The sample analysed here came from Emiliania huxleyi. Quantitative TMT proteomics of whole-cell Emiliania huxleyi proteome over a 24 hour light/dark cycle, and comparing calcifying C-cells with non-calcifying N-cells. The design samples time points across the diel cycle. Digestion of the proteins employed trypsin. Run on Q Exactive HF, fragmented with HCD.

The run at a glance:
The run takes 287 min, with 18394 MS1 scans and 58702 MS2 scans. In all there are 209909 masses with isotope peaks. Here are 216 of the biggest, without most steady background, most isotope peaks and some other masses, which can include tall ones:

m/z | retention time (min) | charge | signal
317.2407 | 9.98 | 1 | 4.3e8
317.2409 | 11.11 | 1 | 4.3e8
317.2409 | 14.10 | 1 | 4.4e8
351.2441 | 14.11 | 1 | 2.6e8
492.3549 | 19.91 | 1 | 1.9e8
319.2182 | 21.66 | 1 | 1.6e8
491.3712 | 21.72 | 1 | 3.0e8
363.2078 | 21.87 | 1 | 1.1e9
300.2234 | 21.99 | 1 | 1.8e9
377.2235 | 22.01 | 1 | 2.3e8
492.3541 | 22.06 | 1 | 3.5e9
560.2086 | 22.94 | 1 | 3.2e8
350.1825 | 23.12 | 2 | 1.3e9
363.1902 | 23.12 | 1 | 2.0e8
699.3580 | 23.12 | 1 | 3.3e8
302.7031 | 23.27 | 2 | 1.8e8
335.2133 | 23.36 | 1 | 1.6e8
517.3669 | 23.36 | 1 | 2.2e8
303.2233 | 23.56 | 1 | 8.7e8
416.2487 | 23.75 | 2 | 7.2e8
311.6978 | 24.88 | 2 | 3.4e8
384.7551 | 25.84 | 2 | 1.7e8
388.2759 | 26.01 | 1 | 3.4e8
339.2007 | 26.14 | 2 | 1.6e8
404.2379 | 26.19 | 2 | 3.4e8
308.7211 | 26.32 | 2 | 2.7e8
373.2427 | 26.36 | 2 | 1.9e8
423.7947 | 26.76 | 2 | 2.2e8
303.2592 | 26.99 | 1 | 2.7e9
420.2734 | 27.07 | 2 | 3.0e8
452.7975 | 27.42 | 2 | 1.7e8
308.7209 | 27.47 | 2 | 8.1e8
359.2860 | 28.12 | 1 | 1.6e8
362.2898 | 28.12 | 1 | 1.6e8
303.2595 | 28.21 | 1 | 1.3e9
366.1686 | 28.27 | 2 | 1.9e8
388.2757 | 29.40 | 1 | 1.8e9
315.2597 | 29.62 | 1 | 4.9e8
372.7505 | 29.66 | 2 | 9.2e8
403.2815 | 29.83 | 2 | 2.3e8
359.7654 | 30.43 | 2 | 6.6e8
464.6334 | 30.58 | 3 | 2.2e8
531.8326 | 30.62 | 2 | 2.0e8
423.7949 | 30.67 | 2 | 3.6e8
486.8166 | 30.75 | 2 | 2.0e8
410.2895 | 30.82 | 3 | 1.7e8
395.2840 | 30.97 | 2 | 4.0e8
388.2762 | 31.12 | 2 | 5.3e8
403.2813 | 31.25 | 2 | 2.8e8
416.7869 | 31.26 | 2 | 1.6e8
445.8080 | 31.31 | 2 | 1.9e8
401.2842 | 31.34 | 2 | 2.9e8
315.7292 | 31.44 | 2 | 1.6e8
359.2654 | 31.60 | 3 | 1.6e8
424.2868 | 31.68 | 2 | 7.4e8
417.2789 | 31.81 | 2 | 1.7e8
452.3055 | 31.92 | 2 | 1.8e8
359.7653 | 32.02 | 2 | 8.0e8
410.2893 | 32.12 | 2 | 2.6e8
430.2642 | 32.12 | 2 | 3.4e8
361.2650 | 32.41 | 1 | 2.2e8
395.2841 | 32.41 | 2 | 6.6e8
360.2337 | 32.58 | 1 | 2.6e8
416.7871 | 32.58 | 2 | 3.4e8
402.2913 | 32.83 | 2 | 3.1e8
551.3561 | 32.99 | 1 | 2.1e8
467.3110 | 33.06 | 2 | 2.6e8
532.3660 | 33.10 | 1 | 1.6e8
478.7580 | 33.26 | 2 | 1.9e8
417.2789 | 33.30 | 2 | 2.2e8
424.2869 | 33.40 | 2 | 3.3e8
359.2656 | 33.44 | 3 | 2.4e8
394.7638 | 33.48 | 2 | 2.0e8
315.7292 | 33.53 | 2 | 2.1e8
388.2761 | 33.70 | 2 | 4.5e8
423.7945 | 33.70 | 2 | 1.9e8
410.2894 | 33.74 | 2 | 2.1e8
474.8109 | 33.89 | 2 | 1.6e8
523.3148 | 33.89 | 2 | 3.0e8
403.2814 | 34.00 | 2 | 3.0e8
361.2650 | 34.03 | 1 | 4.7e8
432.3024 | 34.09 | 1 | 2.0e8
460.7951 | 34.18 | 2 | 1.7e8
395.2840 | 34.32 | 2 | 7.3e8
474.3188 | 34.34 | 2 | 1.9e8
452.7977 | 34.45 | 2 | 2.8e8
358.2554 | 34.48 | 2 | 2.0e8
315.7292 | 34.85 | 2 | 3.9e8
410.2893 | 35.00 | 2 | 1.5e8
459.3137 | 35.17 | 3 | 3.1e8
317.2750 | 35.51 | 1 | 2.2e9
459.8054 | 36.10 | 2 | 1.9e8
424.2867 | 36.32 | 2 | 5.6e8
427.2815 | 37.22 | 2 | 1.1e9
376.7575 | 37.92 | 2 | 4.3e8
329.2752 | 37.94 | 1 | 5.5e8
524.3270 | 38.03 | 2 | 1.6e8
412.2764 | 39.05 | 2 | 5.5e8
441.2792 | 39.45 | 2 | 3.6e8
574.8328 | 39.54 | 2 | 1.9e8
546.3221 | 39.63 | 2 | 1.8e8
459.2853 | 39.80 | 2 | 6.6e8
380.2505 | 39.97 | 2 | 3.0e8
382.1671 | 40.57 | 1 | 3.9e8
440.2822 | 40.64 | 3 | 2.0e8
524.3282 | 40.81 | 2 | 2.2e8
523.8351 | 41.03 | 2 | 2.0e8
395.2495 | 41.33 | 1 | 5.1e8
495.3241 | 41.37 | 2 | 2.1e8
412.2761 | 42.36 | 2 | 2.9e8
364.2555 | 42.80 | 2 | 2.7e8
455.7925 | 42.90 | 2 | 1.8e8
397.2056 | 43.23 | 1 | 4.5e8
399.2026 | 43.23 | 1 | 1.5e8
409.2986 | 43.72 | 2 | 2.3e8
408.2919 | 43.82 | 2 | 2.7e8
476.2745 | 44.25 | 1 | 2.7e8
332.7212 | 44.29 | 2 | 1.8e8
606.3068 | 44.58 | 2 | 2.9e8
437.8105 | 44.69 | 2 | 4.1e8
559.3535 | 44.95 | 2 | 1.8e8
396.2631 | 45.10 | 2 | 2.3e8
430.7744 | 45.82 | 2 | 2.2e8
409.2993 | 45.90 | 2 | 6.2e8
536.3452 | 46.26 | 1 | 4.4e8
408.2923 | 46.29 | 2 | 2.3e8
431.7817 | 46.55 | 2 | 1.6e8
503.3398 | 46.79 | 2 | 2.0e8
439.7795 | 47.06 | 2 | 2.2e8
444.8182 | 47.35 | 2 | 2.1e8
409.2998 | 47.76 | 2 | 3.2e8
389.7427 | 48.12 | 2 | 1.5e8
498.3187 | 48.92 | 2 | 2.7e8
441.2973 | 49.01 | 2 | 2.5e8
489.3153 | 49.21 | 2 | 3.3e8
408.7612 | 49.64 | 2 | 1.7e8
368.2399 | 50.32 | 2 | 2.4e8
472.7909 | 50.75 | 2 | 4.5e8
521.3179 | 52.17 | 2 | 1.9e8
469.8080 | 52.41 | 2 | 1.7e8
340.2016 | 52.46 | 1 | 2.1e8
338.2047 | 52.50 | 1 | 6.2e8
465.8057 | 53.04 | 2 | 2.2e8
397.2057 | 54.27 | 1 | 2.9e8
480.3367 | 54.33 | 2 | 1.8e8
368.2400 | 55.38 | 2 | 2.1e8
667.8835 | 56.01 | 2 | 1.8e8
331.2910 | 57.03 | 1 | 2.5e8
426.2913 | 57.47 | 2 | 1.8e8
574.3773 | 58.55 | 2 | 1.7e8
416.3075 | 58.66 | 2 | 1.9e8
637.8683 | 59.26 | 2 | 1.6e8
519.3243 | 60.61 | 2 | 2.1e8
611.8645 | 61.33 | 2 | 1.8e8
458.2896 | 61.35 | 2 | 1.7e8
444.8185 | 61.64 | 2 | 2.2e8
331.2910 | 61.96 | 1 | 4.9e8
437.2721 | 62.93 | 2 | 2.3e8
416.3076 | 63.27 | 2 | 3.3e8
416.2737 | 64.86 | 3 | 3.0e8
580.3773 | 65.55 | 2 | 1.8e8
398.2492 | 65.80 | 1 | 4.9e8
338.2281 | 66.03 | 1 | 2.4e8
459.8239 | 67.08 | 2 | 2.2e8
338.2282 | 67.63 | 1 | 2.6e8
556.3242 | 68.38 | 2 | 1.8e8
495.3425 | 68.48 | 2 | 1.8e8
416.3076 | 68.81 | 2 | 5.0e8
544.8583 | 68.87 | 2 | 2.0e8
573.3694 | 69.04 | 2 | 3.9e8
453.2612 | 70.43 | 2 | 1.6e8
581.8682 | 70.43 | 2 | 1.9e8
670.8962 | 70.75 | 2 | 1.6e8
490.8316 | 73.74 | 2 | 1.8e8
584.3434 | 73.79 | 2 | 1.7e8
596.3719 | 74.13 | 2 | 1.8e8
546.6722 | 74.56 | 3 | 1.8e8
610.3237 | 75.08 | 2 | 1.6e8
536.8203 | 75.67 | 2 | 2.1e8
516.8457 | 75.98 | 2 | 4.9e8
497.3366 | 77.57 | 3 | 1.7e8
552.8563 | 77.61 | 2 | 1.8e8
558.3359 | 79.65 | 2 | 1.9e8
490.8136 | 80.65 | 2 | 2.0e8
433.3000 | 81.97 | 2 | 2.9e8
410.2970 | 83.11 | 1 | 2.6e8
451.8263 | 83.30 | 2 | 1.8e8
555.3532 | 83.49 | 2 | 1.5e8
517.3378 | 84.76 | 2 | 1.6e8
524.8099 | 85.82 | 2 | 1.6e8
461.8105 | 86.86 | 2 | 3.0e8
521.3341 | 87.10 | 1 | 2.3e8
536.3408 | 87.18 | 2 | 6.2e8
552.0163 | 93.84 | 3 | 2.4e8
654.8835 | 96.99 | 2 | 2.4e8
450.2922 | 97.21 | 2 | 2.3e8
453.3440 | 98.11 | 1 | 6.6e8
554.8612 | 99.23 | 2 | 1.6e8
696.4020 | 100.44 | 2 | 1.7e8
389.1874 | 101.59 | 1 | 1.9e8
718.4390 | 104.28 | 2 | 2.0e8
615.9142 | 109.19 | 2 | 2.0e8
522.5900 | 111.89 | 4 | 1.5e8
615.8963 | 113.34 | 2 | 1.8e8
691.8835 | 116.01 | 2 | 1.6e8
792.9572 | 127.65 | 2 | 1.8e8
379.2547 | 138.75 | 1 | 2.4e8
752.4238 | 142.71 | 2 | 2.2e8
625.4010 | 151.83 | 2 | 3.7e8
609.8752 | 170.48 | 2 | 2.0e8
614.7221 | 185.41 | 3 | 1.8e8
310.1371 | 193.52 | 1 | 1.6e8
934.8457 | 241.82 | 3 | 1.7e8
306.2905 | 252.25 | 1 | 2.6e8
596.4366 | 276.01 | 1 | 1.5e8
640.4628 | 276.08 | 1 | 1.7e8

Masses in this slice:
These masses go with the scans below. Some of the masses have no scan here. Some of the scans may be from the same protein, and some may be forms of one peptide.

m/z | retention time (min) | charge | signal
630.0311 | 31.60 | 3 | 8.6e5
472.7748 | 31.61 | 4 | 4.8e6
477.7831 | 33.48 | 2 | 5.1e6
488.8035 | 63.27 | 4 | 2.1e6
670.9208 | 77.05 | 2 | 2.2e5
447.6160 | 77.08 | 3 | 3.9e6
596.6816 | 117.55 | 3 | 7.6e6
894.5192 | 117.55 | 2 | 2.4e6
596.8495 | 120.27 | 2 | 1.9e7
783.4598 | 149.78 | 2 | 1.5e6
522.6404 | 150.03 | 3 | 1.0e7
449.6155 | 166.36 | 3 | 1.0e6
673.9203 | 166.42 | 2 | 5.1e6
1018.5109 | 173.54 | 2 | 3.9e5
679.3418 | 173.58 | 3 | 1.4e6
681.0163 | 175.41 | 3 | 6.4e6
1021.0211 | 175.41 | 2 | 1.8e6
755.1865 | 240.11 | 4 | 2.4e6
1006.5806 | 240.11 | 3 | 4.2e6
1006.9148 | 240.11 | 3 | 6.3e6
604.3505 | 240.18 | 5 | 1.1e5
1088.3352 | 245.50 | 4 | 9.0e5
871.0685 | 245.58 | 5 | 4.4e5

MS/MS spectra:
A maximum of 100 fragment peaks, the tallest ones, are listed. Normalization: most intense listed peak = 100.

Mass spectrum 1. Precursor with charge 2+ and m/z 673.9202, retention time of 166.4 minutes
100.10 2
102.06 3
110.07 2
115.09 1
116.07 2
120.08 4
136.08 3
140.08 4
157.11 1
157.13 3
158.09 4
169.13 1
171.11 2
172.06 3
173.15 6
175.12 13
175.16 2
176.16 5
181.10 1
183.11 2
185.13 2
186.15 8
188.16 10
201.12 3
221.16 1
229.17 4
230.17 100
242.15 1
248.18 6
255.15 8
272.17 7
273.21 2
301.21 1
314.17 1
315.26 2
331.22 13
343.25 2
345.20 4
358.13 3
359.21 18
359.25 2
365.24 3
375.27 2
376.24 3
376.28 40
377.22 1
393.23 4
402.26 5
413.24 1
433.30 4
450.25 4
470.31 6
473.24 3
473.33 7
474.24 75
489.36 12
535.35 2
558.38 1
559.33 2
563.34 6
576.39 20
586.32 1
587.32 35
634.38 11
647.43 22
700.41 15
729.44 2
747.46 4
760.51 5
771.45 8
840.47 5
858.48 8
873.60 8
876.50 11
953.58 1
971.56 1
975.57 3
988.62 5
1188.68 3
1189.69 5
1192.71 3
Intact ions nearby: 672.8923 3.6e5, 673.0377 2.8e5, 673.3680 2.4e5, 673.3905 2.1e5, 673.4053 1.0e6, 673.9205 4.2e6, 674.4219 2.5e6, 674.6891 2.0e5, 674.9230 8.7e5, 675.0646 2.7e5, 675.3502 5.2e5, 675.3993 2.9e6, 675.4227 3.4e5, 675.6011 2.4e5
Candidate peptides:
- [TMT6plex]-EDLIASLK[TMT6plex] [very high]
Protein: plant cystathionine gamma-synthase (EHUX00137_LOCUS15489, A0A7S3WA90)
Ions assigned: immonium E (102.06) | int. IA-CO (157.13) | int. SL-H2O (183.11) | int. IA (185.13) | int. SL (201.12) | whole tag (230.17) | a1+ (331.22) | b1+ (359.21) | y1-NH3+ (359.25) | y1+ (376.28) | int. DLIA (413.24) | b2+ (474.24) | y2+ (489.36) | y3-H2O+ (558.38) | a3+ (559.33) | y3+ (576.39) | b3+ (587.32) | y4+ (647.43) | b4+ (700.41) | y5+ (760.51) | b5+ (771.45) | b6-H2O+ (840.47) | b6+ (858.48) | y6+ (873.60) | b7+ (971.56) | y7+ (988.62)

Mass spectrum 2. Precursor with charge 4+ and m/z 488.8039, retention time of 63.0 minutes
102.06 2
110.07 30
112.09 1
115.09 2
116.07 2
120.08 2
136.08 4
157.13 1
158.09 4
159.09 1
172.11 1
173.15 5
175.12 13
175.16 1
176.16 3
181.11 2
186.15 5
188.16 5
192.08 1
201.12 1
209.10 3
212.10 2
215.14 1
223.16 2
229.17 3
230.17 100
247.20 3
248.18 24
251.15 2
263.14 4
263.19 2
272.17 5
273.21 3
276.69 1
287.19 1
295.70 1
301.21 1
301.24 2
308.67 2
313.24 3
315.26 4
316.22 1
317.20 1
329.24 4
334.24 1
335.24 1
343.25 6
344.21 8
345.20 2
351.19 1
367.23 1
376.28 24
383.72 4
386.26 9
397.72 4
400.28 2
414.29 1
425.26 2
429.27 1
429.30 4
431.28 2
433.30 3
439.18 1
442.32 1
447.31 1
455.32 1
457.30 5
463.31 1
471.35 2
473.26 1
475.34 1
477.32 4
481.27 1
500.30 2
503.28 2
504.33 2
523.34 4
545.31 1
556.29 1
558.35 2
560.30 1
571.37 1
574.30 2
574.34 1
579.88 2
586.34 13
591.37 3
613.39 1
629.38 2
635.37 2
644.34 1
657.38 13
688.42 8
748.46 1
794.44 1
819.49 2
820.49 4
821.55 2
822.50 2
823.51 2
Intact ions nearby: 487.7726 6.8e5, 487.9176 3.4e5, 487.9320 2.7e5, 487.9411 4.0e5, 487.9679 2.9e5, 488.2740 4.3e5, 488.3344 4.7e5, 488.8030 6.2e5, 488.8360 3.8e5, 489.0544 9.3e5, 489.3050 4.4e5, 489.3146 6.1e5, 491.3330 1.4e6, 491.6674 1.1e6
Candidate peptides:
- [TMT6plex]-NIEAHLK[TMT6plex]PNTK[TMT6plex] [very high]
Protein: plant cystathionine gamma-synthase (EHUX00137_LOCUS15489, A0A7S3WA90)
Ions assigned: immonium E (102.06) | immonium H (110.07) | whole tag (230.17) | a1+ (316.22) | b1+ (344.21) | y1+ (376.28) | b5++ (397.72) | a2+ (429.30) | b2+ (457.30) | y2+ (477.32) | y5++ (523.34) | a3+ (558.35) | y6-NH3++ (571.37) | y3-NH3+ (574.34) | y6++ (579.88) | b3+ (586.34) | y3+ (591.37) | a4+ (629.38) | b4+ (657.38) | y4+ (688.42) | y9++ (748.46) | b5+ (794.44)

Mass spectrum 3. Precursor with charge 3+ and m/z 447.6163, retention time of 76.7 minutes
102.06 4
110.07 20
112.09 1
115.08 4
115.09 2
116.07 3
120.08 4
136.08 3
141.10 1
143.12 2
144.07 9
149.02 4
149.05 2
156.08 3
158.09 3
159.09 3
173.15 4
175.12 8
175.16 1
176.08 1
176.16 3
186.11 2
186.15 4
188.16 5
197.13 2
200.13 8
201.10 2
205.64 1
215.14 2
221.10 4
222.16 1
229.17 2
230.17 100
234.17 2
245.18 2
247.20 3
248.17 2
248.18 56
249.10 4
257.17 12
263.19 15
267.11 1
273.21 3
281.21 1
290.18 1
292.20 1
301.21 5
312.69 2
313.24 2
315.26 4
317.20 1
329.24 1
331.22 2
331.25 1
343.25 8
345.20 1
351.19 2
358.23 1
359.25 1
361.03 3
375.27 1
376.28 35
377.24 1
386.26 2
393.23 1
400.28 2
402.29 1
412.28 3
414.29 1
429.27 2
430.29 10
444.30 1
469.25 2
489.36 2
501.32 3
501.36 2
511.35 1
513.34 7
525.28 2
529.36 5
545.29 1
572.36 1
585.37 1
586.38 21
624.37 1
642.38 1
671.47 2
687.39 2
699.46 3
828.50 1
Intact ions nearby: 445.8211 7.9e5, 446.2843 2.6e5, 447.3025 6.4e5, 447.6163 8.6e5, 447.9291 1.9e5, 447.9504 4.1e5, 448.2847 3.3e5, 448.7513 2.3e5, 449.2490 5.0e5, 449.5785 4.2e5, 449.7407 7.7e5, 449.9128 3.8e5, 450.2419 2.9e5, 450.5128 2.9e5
Candidate peptides:
- [TMT6plex]-LSVGIEHK[TMT6plex] [high]
Protein: plant cystathionine gamma-synthase (EHUX00137_LOCUS15489, A0A7S3WA90)
Ions assigned: immonium E (102.06) | immonium H (110.07) | whole tag (230.17) | y2++ (257.17) | y3-H2O++ (312.69) | a1+ (315.26) | b1+ (343.25) | y1-NH3+ (359.25) | y1+ (376.28) | a2+ (402.29) | b2-H2O+ (412.28) | b2+ (430.29) | a3+ (501.36) | b3-H2O+ (511.35) | y2+ (513.34) | b3+ (529.36) | b4+ (586.38) | y3-H2O+ (624.37) | y3+ (642.38) | a5+ (671.47) | b5+ (699.46) | b6+ (828.50)

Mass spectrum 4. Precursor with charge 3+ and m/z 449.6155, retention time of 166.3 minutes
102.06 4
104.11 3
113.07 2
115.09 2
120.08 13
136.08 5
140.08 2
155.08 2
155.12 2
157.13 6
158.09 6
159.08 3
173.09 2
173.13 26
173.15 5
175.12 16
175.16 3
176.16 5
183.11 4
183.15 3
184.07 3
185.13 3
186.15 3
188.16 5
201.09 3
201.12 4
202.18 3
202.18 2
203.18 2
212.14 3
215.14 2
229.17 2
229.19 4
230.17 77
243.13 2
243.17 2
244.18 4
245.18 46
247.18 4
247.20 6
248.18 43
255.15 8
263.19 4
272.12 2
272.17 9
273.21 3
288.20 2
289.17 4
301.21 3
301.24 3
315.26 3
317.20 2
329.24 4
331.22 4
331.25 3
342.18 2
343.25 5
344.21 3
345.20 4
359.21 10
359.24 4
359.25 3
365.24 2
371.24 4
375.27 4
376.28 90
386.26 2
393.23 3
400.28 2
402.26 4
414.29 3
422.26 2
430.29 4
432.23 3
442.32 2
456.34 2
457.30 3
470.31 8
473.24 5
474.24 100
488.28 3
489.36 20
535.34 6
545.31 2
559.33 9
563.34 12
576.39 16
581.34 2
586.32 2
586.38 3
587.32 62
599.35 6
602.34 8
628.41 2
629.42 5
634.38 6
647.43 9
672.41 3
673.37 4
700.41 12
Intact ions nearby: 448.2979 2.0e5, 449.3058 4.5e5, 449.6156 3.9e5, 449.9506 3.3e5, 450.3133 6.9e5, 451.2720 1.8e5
The same neutral mass as scan 1, at another charge and at about the same time. Recurring here: scan 1's b1+, b2+, b3+, b4+, y1+, y2+, y3+ and y4+.
Candidate peptides:
- [TMT6plex]-EDLIASLK[TMT6plex] [very high]
Protein: plant cystathionine gamma-synthase (EHUX00137_LOCUS15489, A0A7S3WA90)
Ions assigned: immonium E (102.06) | int. IA-CO (157.13) | int. AS (159.08) | int. SL-CO (173.13) | int. SL-H2O (183.11) | int. IA (185.13) | int. SL (201.12) | whole tag (230.17) | y2++ (245.18) | a1+ (331.22) | b1+ (359.21) | y1-NH3+ (359.25) | y1+ (376.28) | b2+ (474.24) | y2+ (489.36) | a3+ (559.33) | y3+ (576.39) | b3+ (587.32) | y4-H2O+ (629.42) | y4+ (647.43) | a4+ (672.41) | b4+ (700.41)
Probably mixed in: [TMT6plex]-DSLGALAEAIR (3+, m/z 448.93): y1+ (175.12) | y2+ (288.20) | y3+ (359.24) | b2+ (432.23) | y4+ (488.28) | b3+ (545.31) | b4+ (602.34) | b5+ (673.37)

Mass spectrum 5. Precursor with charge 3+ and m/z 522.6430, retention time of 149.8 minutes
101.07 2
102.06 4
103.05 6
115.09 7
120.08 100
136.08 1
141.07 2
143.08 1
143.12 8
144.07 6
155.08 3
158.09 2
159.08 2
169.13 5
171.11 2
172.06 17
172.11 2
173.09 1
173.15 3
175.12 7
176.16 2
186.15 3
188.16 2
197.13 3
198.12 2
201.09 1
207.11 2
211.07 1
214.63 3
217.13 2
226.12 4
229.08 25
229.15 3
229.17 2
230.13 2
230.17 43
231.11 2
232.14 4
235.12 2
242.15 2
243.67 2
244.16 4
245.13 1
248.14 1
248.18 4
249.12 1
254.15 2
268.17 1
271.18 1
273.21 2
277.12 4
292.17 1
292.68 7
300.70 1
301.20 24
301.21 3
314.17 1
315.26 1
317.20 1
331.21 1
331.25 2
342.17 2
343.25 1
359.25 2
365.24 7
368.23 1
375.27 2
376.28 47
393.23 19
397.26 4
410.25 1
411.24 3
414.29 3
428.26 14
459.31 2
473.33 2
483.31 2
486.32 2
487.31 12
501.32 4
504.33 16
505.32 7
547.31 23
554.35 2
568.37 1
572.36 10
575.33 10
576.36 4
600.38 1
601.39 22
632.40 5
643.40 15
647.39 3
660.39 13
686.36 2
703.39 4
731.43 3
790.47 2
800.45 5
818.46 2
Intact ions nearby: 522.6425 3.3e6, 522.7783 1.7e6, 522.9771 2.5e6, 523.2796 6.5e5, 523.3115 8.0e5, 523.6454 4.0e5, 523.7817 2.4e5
Candidate peptides:
- [TMT6plex]-YPGLASFPQK[TMT6plex] [very high]
Protein: plant cystathionine gamma-synthase (EHUX00137_LOCUS15489, A0A7S3WA90)
Ions assigned: immonium Q (101.07) | immonium F (120.08) | immonium Y (136.08) | int. AS-H2O (141.07) | int. GL-CO (143.12) | int. PG (155.08) | int. AS (159.08) | int. GL (171.11) | int. PQ-CO (198.12) | int. FP-CO (217.13) | int. PQ (226.12) | whole tag (230.17) | int. GLA (242.15) | y2-NH3++ (244.16) | int. FP (245.13) | int. PGL (268.17) | y3-NH3++ (292.68) | y3++ (301.20) | y1-NH3+ (359.25) | a1+ (365.24) | y1+ (376.28) | b1+ (393.23) | y2-H2O+ (486.32) | y2-NH3+ (487.31) | y2+ (504.33) | b3+ (547.31) | y3+ (601.39) | a4+ (632.40) | b4+ (660.39) | b5+ (731.43) | a6+ (790.47) | b6-H2O+ (800.45) | b6+ (818.46)

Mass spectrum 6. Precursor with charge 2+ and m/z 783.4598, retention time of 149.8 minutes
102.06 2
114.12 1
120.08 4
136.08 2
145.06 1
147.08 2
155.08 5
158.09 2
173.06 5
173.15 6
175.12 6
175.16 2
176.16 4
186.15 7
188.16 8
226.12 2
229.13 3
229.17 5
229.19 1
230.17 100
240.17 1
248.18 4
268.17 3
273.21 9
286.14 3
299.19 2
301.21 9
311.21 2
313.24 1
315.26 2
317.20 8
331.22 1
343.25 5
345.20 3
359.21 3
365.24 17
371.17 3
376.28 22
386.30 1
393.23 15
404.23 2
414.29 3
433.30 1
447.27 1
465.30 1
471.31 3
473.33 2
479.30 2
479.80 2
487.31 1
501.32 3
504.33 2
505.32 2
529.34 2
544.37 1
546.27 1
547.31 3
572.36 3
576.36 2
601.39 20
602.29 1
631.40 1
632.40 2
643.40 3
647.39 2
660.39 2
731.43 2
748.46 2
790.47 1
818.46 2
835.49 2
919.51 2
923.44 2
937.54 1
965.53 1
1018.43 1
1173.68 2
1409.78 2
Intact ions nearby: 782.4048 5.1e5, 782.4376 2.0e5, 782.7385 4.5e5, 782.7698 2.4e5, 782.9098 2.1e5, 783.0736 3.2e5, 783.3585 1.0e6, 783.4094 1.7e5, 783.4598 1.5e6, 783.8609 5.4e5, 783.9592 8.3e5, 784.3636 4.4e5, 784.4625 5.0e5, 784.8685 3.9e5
The same neutral mass as scan 5, at another charge and at about the same time. Recurring here: scan 5's b1+, b3+, b4+, b5+, b6+, y1+, y2+ and y3+.
Candidate peptides:
- [TMT6plex]-YPGLASFPQK[TMT6plex] [very high]
Protein: plant cystathionine gamma-synthase (EHUX00137_LOCUS15489, A0A7S3WA90)
Ions assigned: immonium F (120.08) | immonium Y (136.08) | whole tag (230.17) | int. PGL (268.17) | a1+ (365.24) | y1+ (376.28) | b1+ (393.23) | y2-NH3+ (487.31) | y2+ (504.33) | b3+ (547.31) | y3+ (601.39) | a4+ (632.40) | b4+ (660.39) | b5+ (731.43) | y4+ (748.46) | a6+ (790.47) | b6+ (818.46) | y5+ (835.49) | a7+ (937.54) | b7+ (965.53) | y9+ (1173.68)

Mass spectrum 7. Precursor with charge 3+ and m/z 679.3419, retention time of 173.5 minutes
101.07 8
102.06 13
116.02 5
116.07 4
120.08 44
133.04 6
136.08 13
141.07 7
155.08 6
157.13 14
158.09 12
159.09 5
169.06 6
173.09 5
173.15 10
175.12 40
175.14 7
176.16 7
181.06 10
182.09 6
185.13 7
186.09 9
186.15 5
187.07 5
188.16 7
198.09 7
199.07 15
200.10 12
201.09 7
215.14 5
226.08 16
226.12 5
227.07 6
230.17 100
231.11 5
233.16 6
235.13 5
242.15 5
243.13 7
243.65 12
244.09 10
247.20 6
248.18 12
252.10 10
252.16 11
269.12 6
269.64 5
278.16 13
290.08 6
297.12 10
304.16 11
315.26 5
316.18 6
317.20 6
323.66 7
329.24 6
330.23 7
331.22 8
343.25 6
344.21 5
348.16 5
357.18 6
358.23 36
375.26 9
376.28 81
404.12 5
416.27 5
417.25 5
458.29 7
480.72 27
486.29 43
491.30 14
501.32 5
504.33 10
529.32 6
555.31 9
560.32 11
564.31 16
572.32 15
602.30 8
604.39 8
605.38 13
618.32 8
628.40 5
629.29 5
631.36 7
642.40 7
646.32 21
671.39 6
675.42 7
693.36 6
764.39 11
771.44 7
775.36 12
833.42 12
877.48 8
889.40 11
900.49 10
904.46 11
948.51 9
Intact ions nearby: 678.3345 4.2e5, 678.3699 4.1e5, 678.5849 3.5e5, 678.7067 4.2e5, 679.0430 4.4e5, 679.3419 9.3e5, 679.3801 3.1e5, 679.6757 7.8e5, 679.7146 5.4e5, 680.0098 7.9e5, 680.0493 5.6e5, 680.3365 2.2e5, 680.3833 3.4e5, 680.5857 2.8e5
Candidate peptides:
- [TMT6plex]-QQC[Carbamidomethyl]ENAQAIAEFLER [very high]
Protein: plant cystathionine gamma-synthase (EHUX00137_LOCUS15489, A0A7S3WA90)
Ions assigned: immonium Q (101.07) | immonium E (102.06) | immonium F (120.08) | immonium C(cam) (133.04) | y1-NH3+ (158.09) | y1+ (175.12) | whole tag (230.17) | y2+ (304.16) | a1+ (330.23) | int. AEF (348.16) | b1+ (358.23) | int. C[Carbamidomethyl]EN (404.12) | y3+ (417.25) | a2+ (458.29) | b2+ (486.29) | y4+ (564.31) | a3+ (618.32) | b3-NH3+ (629.29) | b3+ (646.32) | y5+ (693.36) | y6+ (764.39) | b4+ (775.36) | y7+ (877.48) | b5+ (889.40) | y8+ (948.51)

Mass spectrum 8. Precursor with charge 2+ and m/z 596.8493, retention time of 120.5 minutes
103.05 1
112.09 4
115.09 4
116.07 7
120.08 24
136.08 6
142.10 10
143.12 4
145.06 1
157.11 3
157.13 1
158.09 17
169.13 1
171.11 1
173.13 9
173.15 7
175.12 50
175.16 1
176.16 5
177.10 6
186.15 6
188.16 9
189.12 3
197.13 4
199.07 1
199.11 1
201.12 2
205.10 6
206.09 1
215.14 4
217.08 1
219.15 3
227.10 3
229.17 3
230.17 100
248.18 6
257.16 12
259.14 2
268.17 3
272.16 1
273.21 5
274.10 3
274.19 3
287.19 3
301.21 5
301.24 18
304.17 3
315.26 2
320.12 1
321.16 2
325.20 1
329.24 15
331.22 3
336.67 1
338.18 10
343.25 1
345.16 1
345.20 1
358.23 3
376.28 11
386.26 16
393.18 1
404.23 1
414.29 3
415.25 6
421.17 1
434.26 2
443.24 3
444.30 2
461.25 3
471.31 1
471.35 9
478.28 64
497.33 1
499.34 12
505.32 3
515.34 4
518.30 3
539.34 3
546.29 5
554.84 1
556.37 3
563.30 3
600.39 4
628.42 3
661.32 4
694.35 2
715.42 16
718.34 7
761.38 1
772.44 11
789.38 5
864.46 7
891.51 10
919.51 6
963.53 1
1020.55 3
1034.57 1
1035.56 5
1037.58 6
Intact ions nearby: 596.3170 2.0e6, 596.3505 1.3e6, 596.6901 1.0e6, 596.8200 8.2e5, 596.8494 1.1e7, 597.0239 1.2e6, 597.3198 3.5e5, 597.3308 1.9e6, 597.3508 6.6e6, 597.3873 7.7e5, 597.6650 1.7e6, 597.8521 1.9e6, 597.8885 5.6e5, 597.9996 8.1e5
Candidate peptides:
- [TMT6plex]-VGITDGFVR [very high]
Protein: plant cystathionine gamma-synthase (EHUX00137_LOCUS15489, A0A7S3WA90)
Ions assigned: immonium R-NH3 (112.09) | immonium F (120.08) | int. GI-CO (143.12) | y1-H2O+ (157.11) | y1-NH3+ (158.09) | int. GI (171.11) | y1+ (175.12) | int. GF-CO (177.10) | int. IT-H2O (197.13) | int. TD-H2O (199.07) | int. GF (205.10) | int. IT (215.14) | int. TD (217.08) | whole tag (230.17) | y2-NH3+ (257.16) | int. GIT (272.16) | int. TDG (274.10) | y2+ (274.19) | a1+ (301.24) | int. GFV (304.17) | int. DGF (320.12) | b1+ (329.24) | b2+ (386.26) | y3-NH3+ (404.23) | int. TDGF (421.17) | y4-NH3+ (461.25) | a3+ (471.35) | y4+ (478.28) | b3+ (499.34) | b4+ (600.39) | y6+ (694.35) | b5+ (715.42) | b6+ (772.44) | y8+ (864.46) | a7+ (891.51) | b7+ (919.51)

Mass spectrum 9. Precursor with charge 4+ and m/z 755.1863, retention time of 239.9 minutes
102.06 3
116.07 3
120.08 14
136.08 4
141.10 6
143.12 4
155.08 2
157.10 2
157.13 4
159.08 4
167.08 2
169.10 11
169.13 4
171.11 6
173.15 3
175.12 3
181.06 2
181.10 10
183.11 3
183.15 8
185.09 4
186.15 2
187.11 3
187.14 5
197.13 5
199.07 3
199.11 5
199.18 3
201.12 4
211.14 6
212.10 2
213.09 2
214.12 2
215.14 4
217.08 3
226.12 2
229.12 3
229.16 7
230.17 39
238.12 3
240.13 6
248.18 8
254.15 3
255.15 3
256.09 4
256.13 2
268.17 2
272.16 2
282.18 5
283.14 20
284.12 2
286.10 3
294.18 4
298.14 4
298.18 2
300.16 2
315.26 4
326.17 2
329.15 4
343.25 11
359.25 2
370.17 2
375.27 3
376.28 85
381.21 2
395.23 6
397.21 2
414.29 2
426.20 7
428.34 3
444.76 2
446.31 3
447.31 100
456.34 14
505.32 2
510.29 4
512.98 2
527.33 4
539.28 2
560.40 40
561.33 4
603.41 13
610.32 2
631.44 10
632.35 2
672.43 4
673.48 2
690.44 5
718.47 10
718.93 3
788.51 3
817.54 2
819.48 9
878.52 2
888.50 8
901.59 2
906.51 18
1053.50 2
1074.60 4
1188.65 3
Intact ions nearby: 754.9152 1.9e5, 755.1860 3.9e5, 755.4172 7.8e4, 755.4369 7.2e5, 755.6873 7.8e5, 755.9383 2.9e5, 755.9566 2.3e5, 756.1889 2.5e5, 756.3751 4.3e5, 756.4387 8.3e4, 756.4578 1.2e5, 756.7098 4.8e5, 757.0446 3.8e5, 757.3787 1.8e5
Candidate peptides:
- [TMT6plex]-LIFSESPANPTLTLTDLSAVSALAK[TMT6plex] [very high]
Protein: plant cystathionine gamma-synthase (EHUX00137_LOCUS15489, A0A7S3WA90)
Ions assigned: immonium E (102.06) | immonium F (120.08) | int. PA-CO (141.10) | int. AV-CO (143.12) | int. SP-CO (157.10) | int. SA (159.08) | int. SP-H2O (167.08) | int. PA (169.10) | int. AV (171.11) | int. PT-H2O (181.10) | int. LS-H2O (183.11) | int. SP (185.09) | int. VS (187.11) | int. TL-CO (187.14) | int. TL-H2O (197.13) | int. SE-H2O (199.07) | int. PT (199.11) | int. LS (201.12) | int. NP (212.10) | int. TL (215.14) | int. SE (217.08) | int. DL (229.12) | whole tag (230.17) | int. SPA-H2O (238.12) | int. LSA-H2O (254.15) | int. SPA (256.13) | int. LSA (272.16) | int. PAN (283.14) | a1+ (315.26) | b1+ (343.25) | y1-NH3+ (359.25) | int. SPAN (370.17) | y1+ (376.28) | a2+ (428.34) | y2+ (447.31) | b2+ (456.34) | y3+ (560.40) | b3+ (603.41) | y4+ (631.44) | b4-H2O+ (672.43) | b4+ (690.44) | y5+ (718.47) | y6+ (817.54) | b5+ (819.48) | a6+ (878.52) | b6-H2O+ (888.50) | b6+ (906.51) | b8+ (1074.60) | b9+ (1188.65)

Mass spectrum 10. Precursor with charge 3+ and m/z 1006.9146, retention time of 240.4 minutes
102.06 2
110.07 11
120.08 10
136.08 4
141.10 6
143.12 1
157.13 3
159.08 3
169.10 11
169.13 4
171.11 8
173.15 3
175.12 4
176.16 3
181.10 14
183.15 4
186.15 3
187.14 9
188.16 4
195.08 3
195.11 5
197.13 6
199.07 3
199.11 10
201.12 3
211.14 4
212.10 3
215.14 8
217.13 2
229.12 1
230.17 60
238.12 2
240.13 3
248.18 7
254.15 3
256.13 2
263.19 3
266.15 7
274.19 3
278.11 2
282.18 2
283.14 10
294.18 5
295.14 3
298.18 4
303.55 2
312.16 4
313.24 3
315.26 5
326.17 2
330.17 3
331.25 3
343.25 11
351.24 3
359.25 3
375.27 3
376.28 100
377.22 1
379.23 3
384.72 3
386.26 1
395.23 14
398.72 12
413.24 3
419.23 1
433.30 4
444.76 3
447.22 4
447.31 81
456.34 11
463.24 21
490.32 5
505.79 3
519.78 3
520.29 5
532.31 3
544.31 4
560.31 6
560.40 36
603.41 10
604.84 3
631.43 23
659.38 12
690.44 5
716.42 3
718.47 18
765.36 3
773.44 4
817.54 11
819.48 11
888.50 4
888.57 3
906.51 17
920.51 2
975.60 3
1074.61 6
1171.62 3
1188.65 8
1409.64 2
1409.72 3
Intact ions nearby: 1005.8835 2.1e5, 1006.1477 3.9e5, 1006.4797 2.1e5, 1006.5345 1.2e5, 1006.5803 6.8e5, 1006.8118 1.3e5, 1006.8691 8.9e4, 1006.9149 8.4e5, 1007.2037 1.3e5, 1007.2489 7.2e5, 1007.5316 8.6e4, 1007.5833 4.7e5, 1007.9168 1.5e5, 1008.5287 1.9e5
Candidate peptides:
- [TMT6plex]-LIFSESPANPTLTLTDLSAVSALAK[TMT6plex] via the M+1 peak [very high]
Protein: plant cystathionine gamma-synthase (EHUX00137_LOCUS15489, A0A7S3WA90)
Ions assigned: immonium E (102.06) | immonium F (120.08) | int. PA-CO (141.10) | int. AV-CO (143.12) | int. SA (159.08) | int. PA (169.10) | int. AV (171.11) | int. PT-H2O (181.10) | int. TL-CO (187.14) | int. TL-H2O (197.13) | int. PT (199.11) | int. LS (201.12) | int. NP (212.10) | int. TL (215.14) | int. DL (229.12) | whole tag (230.17) | int. SPA-H2O (238.12) | int. SPA (256.13) | int. PAN (283.14) | int. LTD-H2O (312.16) | a1+ (315.26) | int. LTD (330.17) | b1+ (343.25) | y1-NH3+ (359.25) | y1+ (376.28) | int. PTLT (413.24) | y2+ (447.31) | b2+ (456.34) | y3+ (560.40) | b3+ (603.41) | y4+ (631.43) | b4+ (690.44) | y5+ (718.47) | y6+ (817.54) | b5+ (819.48) | b6-H2O+ (888.50) | y7+ (888.57) | b6+ (906.51) | y8+ (975.60) | b8+ (1074.61) | b9-NH3+ (1171.62) | b9+ (1188.65)

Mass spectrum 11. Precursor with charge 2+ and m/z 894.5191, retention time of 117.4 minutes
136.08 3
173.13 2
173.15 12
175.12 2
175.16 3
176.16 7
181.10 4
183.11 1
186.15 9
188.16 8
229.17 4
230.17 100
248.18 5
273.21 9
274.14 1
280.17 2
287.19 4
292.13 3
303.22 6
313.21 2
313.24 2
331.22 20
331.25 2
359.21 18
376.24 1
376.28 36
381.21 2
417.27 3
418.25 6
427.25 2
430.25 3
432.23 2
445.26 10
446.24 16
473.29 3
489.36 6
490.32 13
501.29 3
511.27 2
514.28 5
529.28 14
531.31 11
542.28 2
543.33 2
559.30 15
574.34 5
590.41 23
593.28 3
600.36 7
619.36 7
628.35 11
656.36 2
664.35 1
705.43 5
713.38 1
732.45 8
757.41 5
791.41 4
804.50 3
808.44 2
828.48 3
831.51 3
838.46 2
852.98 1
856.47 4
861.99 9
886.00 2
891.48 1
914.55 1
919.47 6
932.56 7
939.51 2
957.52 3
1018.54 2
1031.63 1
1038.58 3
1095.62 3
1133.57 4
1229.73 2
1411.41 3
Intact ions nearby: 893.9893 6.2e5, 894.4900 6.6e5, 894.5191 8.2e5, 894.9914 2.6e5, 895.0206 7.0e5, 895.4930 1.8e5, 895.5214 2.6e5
Candidate peptides:
- [TMT6plex]-TNNPTVTVLENK[TMT6plex] [very high]
Protein: plant cystathionine gamma-synthase (EHUX00137_LOCUS15489, A0A7S3WA90)
Ions assigned: whole tag (230.17) | a1+ (303.22) | b1+ (331.22) | y1+ (376.28) | a2+ (417.27) | b2-H2O+ (427.25) | b2+ (445.26) | y2-NH3+ (473.29) | y2+ (490.32) | a3+ (531.31) | b3-NH3+ (542.28) | b3+ (559.30) | y3+ (619.36) | b4+ (656.36) | y4+ (732.45) | b5+ (757.41) | a6+ (828.48) | y5+ (831.51) | b6-H2O+ (838.46) | b6+ (856.47) | p-NH3++ (886.00) | y6-H2O+ (914.55) | y6+ (932.56) | b7-H2O+ (939.51) | b7+ (957.52) | y7+ (1031.63) | b8-H2O+ (1038.58) | y9+ (1229.73)
Probably mixed in: [TMT6plex]-ESM[Oxidation]VYQVDTLK[TMT6plex] (2+, m/z 893.99): b2+ (446.24) | y2+ (489.36) | y3+ (590.41) | b3+ (593.28) | y4+ (705.43) | y5+ (804.50) | y7+ (1095.62)

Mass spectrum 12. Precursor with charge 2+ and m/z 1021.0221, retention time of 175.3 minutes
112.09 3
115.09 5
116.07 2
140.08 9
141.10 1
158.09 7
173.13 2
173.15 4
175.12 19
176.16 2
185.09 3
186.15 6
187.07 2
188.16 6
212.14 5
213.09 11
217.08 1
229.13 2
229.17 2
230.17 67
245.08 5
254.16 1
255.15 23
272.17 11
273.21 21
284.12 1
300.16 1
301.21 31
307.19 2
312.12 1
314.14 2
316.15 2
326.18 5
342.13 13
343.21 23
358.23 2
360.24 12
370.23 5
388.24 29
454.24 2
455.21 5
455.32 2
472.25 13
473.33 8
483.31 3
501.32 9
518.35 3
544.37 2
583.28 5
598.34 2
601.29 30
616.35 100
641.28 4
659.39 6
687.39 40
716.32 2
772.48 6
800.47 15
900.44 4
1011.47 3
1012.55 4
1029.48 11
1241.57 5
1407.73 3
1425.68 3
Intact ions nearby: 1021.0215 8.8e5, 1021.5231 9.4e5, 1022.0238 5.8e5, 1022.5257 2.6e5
Candidate peptides:
- [TMT6plex]-ASLDALPDELADEEAPR [very high]
Protein: plant cystathionine gamma-synthase (EHUX00137_LOCUS15489, A0A7S3WA90)
Ions assigned: immonium R-NH3 (112.09) | y1-NH3+ (158.09) | y1+ (175.12) | int. PD-CO (185.09) | int. DA (187.07) | int. PD (213.09) | int. DE-CO (217.08) | whole tag (230.17) | int. DE (245.08) | y2-H2O+ (254.16) | y2-NH3+ (255.15) | y2+ (272.17) | a1+ (273.21) | int. LDA (300.16) | b1+ (301.21) | int. SLD (316.15) | y3-NH3+ (326.18) | int. PDE (342.13) | y3+ (343.21) | a2+ (360.24) | b2-H2O+ (370.23) | b2+ (388.24) | y4-H2O+ (454.24) | int. LPDE (455.21) | y4+ (472.25) | a3+ (473.33) | b3-H2O+ (483.31) | b3+ (501.32) | y5-H2O+ (583.28) | b4-H2O+ (598.34) | y5+ (601.29) | b4+ (616.35) | int. PDELAD (641.28) | a5+ (659.39) | b5+ (687.39) | y6+ (716.32) | a6+ (772.48) | b6+ (800.47) | y8+ (900.44) | y9-H2O+ (1011.47) | b8+ (1012.55) | y9+ (1029.48) | y11+ (1241.57) | y13+ (1425.68)

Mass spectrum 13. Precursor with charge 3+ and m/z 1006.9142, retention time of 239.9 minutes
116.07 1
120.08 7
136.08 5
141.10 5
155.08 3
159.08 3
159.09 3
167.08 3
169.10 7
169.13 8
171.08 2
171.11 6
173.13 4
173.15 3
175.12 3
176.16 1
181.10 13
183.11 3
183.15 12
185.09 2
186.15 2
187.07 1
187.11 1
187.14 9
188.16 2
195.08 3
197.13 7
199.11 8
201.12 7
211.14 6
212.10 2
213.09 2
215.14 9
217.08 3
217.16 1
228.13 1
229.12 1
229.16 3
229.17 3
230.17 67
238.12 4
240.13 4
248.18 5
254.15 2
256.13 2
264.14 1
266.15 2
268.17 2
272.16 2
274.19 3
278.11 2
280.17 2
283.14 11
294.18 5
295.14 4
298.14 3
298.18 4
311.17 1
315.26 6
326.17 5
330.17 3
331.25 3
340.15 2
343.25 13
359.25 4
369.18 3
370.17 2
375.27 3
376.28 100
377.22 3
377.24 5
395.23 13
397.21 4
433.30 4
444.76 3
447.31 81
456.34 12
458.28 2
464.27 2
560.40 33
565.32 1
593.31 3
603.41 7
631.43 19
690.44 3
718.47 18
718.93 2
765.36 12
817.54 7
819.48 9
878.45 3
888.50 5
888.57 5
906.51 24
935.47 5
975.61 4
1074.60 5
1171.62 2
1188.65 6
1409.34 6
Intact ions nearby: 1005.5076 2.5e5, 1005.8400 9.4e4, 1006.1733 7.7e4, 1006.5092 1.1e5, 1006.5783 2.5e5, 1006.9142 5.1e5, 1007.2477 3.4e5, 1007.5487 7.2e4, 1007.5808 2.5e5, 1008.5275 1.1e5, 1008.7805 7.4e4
Candidate peptides:
- [TMT6plex]-LIFSESPANPTLTLTDLSAVSALAK[TMT6plex] via the M+1 peak [very high]
Protein: plant cystathionine gamma-synthase (EHUX00137_LOCUS15489, A0A7S3WA90)
Ions assigned: immonium F (120.08) | int. PA-CO (141.10) | int. SA (159.08) | int. SP-H2O (167.08) | int. PA (169.10) | int. AV (171.11) | int. LS-CO (173.13) | int. PT-H2O (181.10) | int. LS-H2O (183.11) | int. SP (185.09) | int. VS (187.11) | int. TL-CO (187.14) | int. TL-H2O (197.13) | int. PT (199.11) | int. LS (201.12) | int. NP (212.10) | int. TL (215.14) | int. SE (217.08) | int. DL (229.12) | whole tag (230.17) | int. SPA-H2O (238.12) | int. LSA-H2O (254.15) | int. SPA (256.13) | int. LSA (272.16) | int. PAN (283.14) | a1+ (315.26) | int. LTD (330.17) | b1+ (343.25) | y1-NH3+ (359.25) | int. SPAN (370.17) | y1+ (376.28) | y2+ (447.31) | b2+ (456.34) | y3+ (560.40) | b3+ (603.41) | y4+ (631.43) | b4+ (690.44) | y5+ (718.47) | y6+ (817.54) | b5+ (819.48) | b6-H2O+ (888.50) | y7+ (888.57) | b6+ (906.51) | y8+ (975.61) | b8+ (1074.60) | b9-NH3+ (1171.62) | b9+ (1188.65)

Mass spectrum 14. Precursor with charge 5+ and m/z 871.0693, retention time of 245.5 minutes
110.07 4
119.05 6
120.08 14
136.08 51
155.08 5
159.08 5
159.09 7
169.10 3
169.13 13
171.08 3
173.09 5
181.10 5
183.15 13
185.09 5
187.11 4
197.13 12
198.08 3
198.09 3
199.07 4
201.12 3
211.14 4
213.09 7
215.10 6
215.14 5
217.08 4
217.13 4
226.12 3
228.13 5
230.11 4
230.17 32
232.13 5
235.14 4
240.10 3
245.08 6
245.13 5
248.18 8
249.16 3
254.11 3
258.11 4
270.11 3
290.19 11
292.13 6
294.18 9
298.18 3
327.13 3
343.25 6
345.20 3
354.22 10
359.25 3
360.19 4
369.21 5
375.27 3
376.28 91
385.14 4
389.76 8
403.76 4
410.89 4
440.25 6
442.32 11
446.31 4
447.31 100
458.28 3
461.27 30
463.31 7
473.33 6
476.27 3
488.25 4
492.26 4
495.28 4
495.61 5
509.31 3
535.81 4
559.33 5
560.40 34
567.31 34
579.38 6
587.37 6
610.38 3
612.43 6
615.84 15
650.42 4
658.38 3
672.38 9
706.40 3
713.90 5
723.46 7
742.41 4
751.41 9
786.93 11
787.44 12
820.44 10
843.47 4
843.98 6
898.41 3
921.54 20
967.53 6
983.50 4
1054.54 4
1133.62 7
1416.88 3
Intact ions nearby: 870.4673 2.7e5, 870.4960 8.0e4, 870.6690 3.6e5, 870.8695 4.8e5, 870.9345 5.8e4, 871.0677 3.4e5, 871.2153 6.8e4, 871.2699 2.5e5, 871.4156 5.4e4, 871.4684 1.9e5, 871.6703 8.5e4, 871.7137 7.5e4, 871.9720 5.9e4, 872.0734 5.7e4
Candidate peptides:
- [TMT6plex]-LVHAGVDPDPITGAILTPVYQSTTYVQESVDEYLAK[TMT6plex] via the M+3 peak [very high]
Protein: plant cystathionine gamma-synthase (EHUX00137_LOCUS15489, A0A7S3WA90)
Ions assigned: immonium H (110.07) | immonium Y (136.08) | int. TG (159.08) | int. SV-H2O (169.10) | int. PV-CO (169.13) | int. PI-CO (183.15) | int. DP-CO (185.09) | int. SV (187.11) | int. PV (197.13) | int. ES-H2O (199.07) | int. PI (211.14) | int. DP (213.09) | int. VD (215.10) | int. IT (215.14) | int. ES (217.08) | int. VQ (228.13) | int. TGA (230.11) | whole tag (230.17) | int. QE-H2O (240.10) | int. DE (245.08) | int. QE (258.11) | b3++ (290.19) | int. YQ (292.13) | int. TPV (298.18) | b1+ (343.25) | b5++ (354.22) | y1-NH3+ (359.25) | int. PVY (360.19) | int. PITG (369.21) | y1+ (376.28) | b6++ (403.76) | int. PITGA (440.25) | b2+ (442.32) | y2+ (447.31) | b7++ (461.27) | int. PVYQ (488.25) | y3+ (560.40) | b9++ (567.31) | b3+ (579.38) | b10++ (615.84) | b4+ (650.42) | b11++ (672.38) | b12-H2O++ (713.90) | y4+ (723.46) | b13-H2O++ (742.41) | b13++ (751.41) | b14++ (786.93) | b14++ isotope (787.44) | b15++ (843.47) | b15++ isotope (843.98) | b7+ (921.54) | y6+ (967.53) | b9+ (1133.62)

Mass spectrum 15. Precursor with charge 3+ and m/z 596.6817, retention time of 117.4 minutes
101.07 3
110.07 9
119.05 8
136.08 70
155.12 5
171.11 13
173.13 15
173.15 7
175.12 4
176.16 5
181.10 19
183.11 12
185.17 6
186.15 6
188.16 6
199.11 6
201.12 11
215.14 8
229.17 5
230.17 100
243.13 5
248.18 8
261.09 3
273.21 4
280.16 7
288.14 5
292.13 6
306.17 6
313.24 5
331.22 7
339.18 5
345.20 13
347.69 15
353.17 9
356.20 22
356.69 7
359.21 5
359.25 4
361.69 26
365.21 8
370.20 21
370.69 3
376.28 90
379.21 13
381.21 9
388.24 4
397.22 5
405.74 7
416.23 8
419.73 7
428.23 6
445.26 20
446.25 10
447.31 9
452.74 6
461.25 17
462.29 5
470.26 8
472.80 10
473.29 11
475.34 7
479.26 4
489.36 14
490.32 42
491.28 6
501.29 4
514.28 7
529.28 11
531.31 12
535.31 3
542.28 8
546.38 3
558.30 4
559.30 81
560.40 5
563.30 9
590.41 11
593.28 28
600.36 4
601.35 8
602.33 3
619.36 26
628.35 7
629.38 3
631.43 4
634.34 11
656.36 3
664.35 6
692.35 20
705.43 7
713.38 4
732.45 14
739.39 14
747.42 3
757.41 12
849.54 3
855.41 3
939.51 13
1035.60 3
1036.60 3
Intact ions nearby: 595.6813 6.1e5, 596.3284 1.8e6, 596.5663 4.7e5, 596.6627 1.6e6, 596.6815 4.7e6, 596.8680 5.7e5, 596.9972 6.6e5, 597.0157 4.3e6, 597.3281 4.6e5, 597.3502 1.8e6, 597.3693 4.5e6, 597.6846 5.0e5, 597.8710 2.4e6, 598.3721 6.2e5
The same neutral mass as scan 11, in a different charge state and at about the same time. Shared peaks include scan 11's b2+, b3+, b4+, b5+, y1+, y2+, y3+ and y4+.
Candidate peptides:
- [TMT6plex]-TNNPTVTVLENK[TMT6plex] [very high]
Protein: plant cystathionine gamma-synthase (EHUX00137_LOCUS15489, A0A7S3WA90)
Ions assigned: whole tag (230.17) | b1+ (331.22) | y1-NH3+ (359.25) | y1+ (376.28) | b2-NH3+ (428.23) | b2+ (445.26) | y2-NH3+ (473.29) | y2+ (490.32) | a3+ (531.31) | b3-NH3+ (542.28) | b3+ (559.30) | y3-H2O+ (601.35) | y3-NH3+ (602.33) | y3+ (619.36) | b4+ (656.36) | y4+ (732.45) | b5-H2O+ (739.39) | b5+ (757.41) | b7-H2O+ (939.51)

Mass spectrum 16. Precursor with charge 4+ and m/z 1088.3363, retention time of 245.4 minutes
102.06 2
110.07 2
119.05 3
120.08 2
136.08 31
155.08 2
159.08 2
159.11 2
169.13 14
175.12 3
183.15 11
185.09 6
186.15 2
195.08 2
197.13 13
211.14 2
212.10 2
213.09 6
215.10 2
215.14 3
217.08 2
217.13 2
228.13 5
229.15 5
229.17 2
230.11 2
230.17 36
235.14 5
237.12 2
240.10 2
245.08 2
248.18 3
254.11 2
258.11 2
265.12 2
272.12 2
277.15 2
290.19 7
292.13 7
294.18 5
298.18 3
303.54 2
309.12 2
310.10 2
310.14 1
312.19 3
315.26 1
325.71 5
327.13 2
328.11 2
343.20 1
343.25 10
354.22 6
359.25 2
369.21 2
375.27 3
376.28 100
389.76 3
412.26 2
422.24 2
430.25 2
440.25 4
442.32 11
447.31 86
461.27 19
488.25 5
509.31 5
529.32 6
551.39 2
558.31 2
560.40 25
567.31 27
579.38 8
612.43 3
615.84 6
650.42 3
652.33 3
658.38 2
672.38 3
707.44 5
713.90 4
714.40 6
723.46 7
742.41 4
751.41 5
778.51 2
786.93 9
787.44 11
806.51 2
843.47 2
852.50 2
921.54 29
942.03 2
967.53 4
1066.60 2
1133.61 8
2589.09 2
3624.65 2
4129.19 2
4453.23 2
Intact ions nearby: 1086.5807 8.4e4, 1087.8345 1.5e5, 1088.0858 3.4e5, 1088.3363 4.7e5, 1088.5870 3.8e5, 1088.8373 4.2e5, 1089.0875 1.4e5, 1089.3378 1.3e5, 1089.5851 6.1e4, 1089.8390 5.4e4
Candidate peptides:
- [TMT6plex]-LVHAGVDPDPITGAILTPVYQSTTYVQESVDEYLAK[TMT6plex] via the M+2 peak [very high]
Protein: plant cystathionine gamma-synthase (EHUX00137_LOCUS15489, A0A7S3WA90)
Ions assigned: immonium E (102.06) | immonium H (110.07) | immonium Y (136.08) | int. TG (159.08) | int. PV-CO (169.13) | int. PI-CO (183.15) | int. DP-CO (185.09) | int. PV (197.13) | int. PI (211.14) | int. TGA-H2O (212.10) | int. DP (213.09) | int. VD (215.10) | int. IT (215.14) | int. ES (217.08) | int. VQ (228.13) | int. TGA (230.11) | whole tag (230.17) | int. TY-CO (237.12) | int. QE-H2O (240.10) | int. DE (245.08) | int. QE (258.11) | int. TY (265.12) | int. GVD (272.12) | int. YL (277.15) | b3++ (290.19) | int. YQ (292.13) | int. PIT-H2O (294.18) | int. TPV (298.18) | int. PDP (310.14) | int. PIT (312.19) | a1+ (315.26) | b4++ (325.71) | int. DPD (328.11) | int. ITGA (343.20) | b1+ (343.25) | b5++ (354.22) | y1-NH3+ (359.25) | int. PITG (369.21) | y1+ (376.28) | int. PITGA (440.25) | b2+ (442.32) | y2+ (447.31) | b7++ (461.27) | int. PVYQ (488.25) | a3+ (551.39) | b9-H2O++ (558.31) | y3+ (560.40) | b9++ (567.31) | b3+ (579.38) | b10++ (615.84) | b4+ (650.42) | b11++ (672.38) | b5+ (707.44) | b12-H2O++ (713.90) | b12-H2O++ isotope (714.40) | y4+ (723.46) | b13-H2O++ (742.41) | b13++ (751.41) | a6+ (778.51) | b14++ (786.93) | b14++ isotope (787.44) | b6+ (806.51) | b15++ (843.47) | y5+ (852.50) | b7+ (921.54) | y6+ (967.53) | y7+ (1066.60) | b9+ (1133.61)

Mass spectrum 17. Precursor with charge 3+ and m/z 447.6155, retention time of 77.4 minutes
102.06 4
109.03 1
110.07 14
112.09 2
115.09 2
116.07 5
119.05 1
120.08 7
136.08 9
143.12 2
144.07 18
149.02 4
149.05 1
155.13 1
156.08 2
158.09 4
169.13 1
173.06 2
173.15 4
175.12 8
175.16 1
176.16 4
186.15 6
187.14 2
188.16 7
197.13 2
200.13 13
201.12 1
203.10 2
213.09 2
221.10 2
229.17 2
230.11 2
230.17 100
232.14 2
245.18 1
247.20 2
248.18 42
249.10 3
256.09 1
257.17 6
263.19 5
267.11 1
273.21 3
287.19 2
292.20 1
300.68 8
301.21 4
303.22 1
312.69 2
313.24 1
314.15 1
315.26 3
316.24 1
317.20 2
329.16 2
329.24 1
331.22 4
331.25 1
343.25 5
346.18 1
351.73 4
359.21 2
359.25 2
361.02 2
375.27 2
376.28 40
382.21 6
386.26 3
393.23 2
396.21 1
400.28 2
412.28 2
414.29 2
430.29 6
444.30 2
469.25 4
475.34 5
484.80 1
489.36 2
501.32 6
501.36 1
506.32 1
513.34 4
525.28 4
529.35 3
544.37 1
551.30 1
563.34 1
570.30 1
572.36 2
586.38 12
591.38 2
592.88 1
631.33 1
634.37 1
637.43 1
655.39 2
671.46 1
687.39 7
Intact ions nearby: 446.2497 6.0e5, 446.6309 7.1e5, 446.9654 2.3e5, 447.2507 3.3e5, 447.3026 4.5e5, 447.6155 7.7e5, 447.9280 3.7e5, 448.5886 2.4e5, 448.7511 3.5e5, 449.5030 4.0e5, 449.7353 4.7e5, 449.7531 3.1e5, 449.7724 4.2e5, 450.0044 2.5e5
Same precursor as scan 3. The peaks in common include scan 3's b1+, b2+, b3+, b4+, y1+, y2+ and y2++.
Candidate peptides:
- [TMT6plex]-LSVGIEHK[TMT6plex] [moderate]
Protein: plant cystathionine gamma-synthase (EHUX00137_LOCUS15489, A0A7S3WA90), if the peptide is right
Ions assigned: immonium E (102.06) | immonium H (110.07) | whole tag (230.17) | y2++ (257.17) | y3-H2O++ (312.69) | a1+ (315.26) | b1+ (343.25) | y1-NH3+ (359.25) | y1+ (376.28) | b2-H2O+ (412.28) | b2+ (430.29) | a3+ (501.36) | y2+ (513.34) | b3+ (529.35) | b4+ (586.38)

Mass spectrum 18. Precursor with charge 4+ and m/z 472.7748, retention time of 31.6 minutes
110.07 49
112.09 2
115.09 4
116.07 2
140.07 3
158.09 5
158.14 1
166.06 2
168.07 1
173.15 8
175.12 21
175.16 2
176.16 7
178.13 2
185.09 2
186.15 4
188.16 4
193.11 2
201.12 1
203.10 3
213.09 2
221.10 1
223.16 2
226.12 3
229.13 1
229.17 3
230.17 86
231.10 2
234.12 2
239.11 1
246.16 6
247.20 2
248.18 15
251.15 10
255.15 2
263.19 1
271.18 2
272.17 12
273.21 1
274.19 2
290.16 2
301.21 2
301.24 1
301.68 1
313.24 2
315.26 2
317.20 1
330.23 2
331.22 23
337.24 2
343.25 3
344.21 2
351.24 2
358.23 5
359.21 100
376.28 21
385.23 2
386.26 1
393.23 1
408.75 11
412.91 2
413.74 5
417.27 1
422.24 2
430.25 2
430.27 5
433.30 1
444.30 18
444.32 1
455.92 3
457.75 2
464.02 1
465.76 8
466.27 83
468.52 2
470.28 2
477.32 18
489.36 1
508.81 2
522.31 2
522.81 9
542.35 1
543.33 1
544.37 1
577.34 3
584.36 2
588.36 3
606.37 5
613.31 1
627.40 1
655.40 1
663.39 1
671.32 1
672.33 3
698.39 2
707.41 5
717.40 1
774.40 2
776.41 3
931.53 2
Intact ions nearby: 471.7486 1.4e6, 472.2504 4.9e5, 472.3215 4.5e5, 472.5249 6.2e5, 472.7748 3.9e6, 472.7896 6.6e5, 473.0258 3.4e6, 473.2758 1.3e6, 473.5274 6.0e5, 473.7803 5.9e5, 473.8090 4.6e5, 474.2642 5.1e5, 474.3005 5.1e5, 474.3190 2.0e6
Candidate peptides:
- [TMT6plex]-NK[TMT6plex]DDLHTETK[TMT6plex] [very high]
Protein: plant cystathionine gamma-synthase (EHUX00137_LOCUS15489, A0A7S3WA90)
Ions assigned: immonium H (110.07) | whole tag (230.17) | b1+ (344.21) | b2++ (351.24) | y1+ (376.28) | b3++ (408.75) | y5-H2O++ (413.74) | b4-NH3++ (457.75) | b4++ (466.27) | y6-H2O++ (470.28) | y2+ (477.32) | b5++ (522.81) | y3-H2O+ (588.36) | y3+ (606.37) | y4+ (707.41) | b4+ (931.53)

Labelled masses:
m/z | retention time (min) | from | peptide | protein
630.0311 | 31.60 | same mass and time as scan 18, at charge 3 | [TMT6plex]-NK[TMT6plex]DDLHTETK[TMT6plex] | plant cystathionine gamma-synthase (A0A7S3WA90)
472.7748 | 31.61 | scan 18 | [TMT6plex]-NK[TMT6plex]DDLHTETK[TMT6plex] | plant cystathionine gamma-synthase (A0A7S3WA90)
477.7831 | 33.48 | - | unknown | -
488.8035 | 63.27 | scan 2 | [TMT6plex]-NIEAHLK[TMT6plex]PNTK[TMT6plex] | plant cystathionine gamma-synthase (A0A7S3WA90)
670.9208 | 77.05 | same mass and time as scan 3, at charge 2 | [TMT6plex]-LSVGIEHK[TMT6plex] | plant cystathionine gamma-synthase (A0A7S3WA90)
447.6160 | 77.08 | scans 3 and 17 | [TMT6plex]-LSVGIEHK[TMT6plex] | plant cystathionine gamma-synthase (A0A7S3WA90)
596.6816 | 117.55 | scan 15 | [TMT6plex]-TNNPTVTVLENK[TMT6plex] | plant cystathionine gamma-synthase (A0A7S3WA90)
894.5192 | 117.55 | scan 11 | [TMT6plex]-TNNPTVTVLENK[TMT6plex] | plant cystathionine gamma-synthase (A0A7S3WA90)
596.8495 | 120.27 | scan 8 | [TMT6plex]-VGITDGFVR | plant cystathionine gamma-synthase (A0A7S3WA90)
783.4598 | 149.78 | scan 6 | [TMT6plex]-YPGLASFPQK[TMT6plex] | plant cystathionine gamma-synthase (A0A7S3WA90)
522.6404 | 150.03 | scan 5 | [TMT6plex]-YPGLASFPQK[TMT6plex] | plant cystathionine gamma-synthase (A0A7S3WA90)
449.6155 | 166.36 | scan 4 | [TMT6plex]-EDLIASLK[TMT6plex] | plant cystathionine gamma-synthase (A0A7S3WA90)
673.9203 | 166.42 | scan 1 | [TMT6plex]-EDLIASLK[TMT6plex] | plant cystathionine gamma-synthase (A0A7S3WA90)
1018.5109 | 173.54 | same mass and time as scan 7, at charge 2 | [TMT6plex]-QQC[Carbamidomethyl]ENAQAIAEFLER | plant cystathionine gamma-synthase (A0A7S3WA90)
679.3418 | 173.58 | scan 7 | [TMT6plex]-QQC[Carbamidomethyl]ENAQAIAEFLER | plant cystathionine gamma-synthase (A0A7S3WA90)
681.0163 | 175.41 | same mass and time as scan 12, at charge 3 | [TMT6plex]-ASLDALPDELADEEAPR | plant cystathionine gamma-synthase (A0A7S3WA90)
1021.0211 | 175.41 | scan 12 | [TMT6plex]-ASLDALPDELADEEAPR | plant cystathionine gamma-synthase (A0A7S3WA90)
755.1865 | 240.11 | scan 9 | [TMT6plex]-LIFSESPANPTLTLTDLSAVSALAK[TMT6plex] | plant cystathionine gamma-synthase (A0A7S3WA90)
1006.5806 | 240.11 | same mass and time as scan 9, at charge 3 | [TMT6plex]-LIFSESPANPTLTLTDLSAVSALAK[TMT6plex] | plant cystathionine gamma-synthase (A0A7S3WA90)
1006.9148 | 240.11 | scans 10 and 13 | [TMT6plex]-LIFSESPANPTLTLTDLSAVSALAK[TMT6plex] via the M+1 peak | plant cystathionine gamma-synthase (A0A7S3WA90)
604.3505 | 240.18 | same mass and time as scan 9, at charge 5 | [TMT6plex]-LIFSESPANPTLTLTDLSAVSALAK[TMT6plex] | plant cystathionine gamma-synthase (A0A7S3WA90)
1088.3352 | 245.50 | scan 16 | [TMT6plex]-LVHAGVDPDPITGAILTPVYQSTTYVQESVDEYLAK[TMT6plex] via the M+2 peak | plant cystathionine gamma-synthase (A0A7S3WA90)
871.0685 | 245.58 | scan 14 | [TMT6plex]-LVHAGVDPDPITGAILTPVYQSTTYVQESVDEYLAK[TMT6plex] via the M+3 peak | plant cystathionine gamma-synthase (A0A7S3WA90)

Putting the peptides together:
- Scans 1, 2, 3, 4, 5, 6, 7, 8, 9, 10, 11, 12, 13, 14, 15, 16 and 18: 11 peptides of plant cystathionine gamma-synthase (EHUX00137_LOCUS15489, A0A7S3WA90). These scans cover residues 42-87, 94-105, 174-209, 299-313, 322-331 and 401-442 of its 446 residues. Scan 17 may belong here too.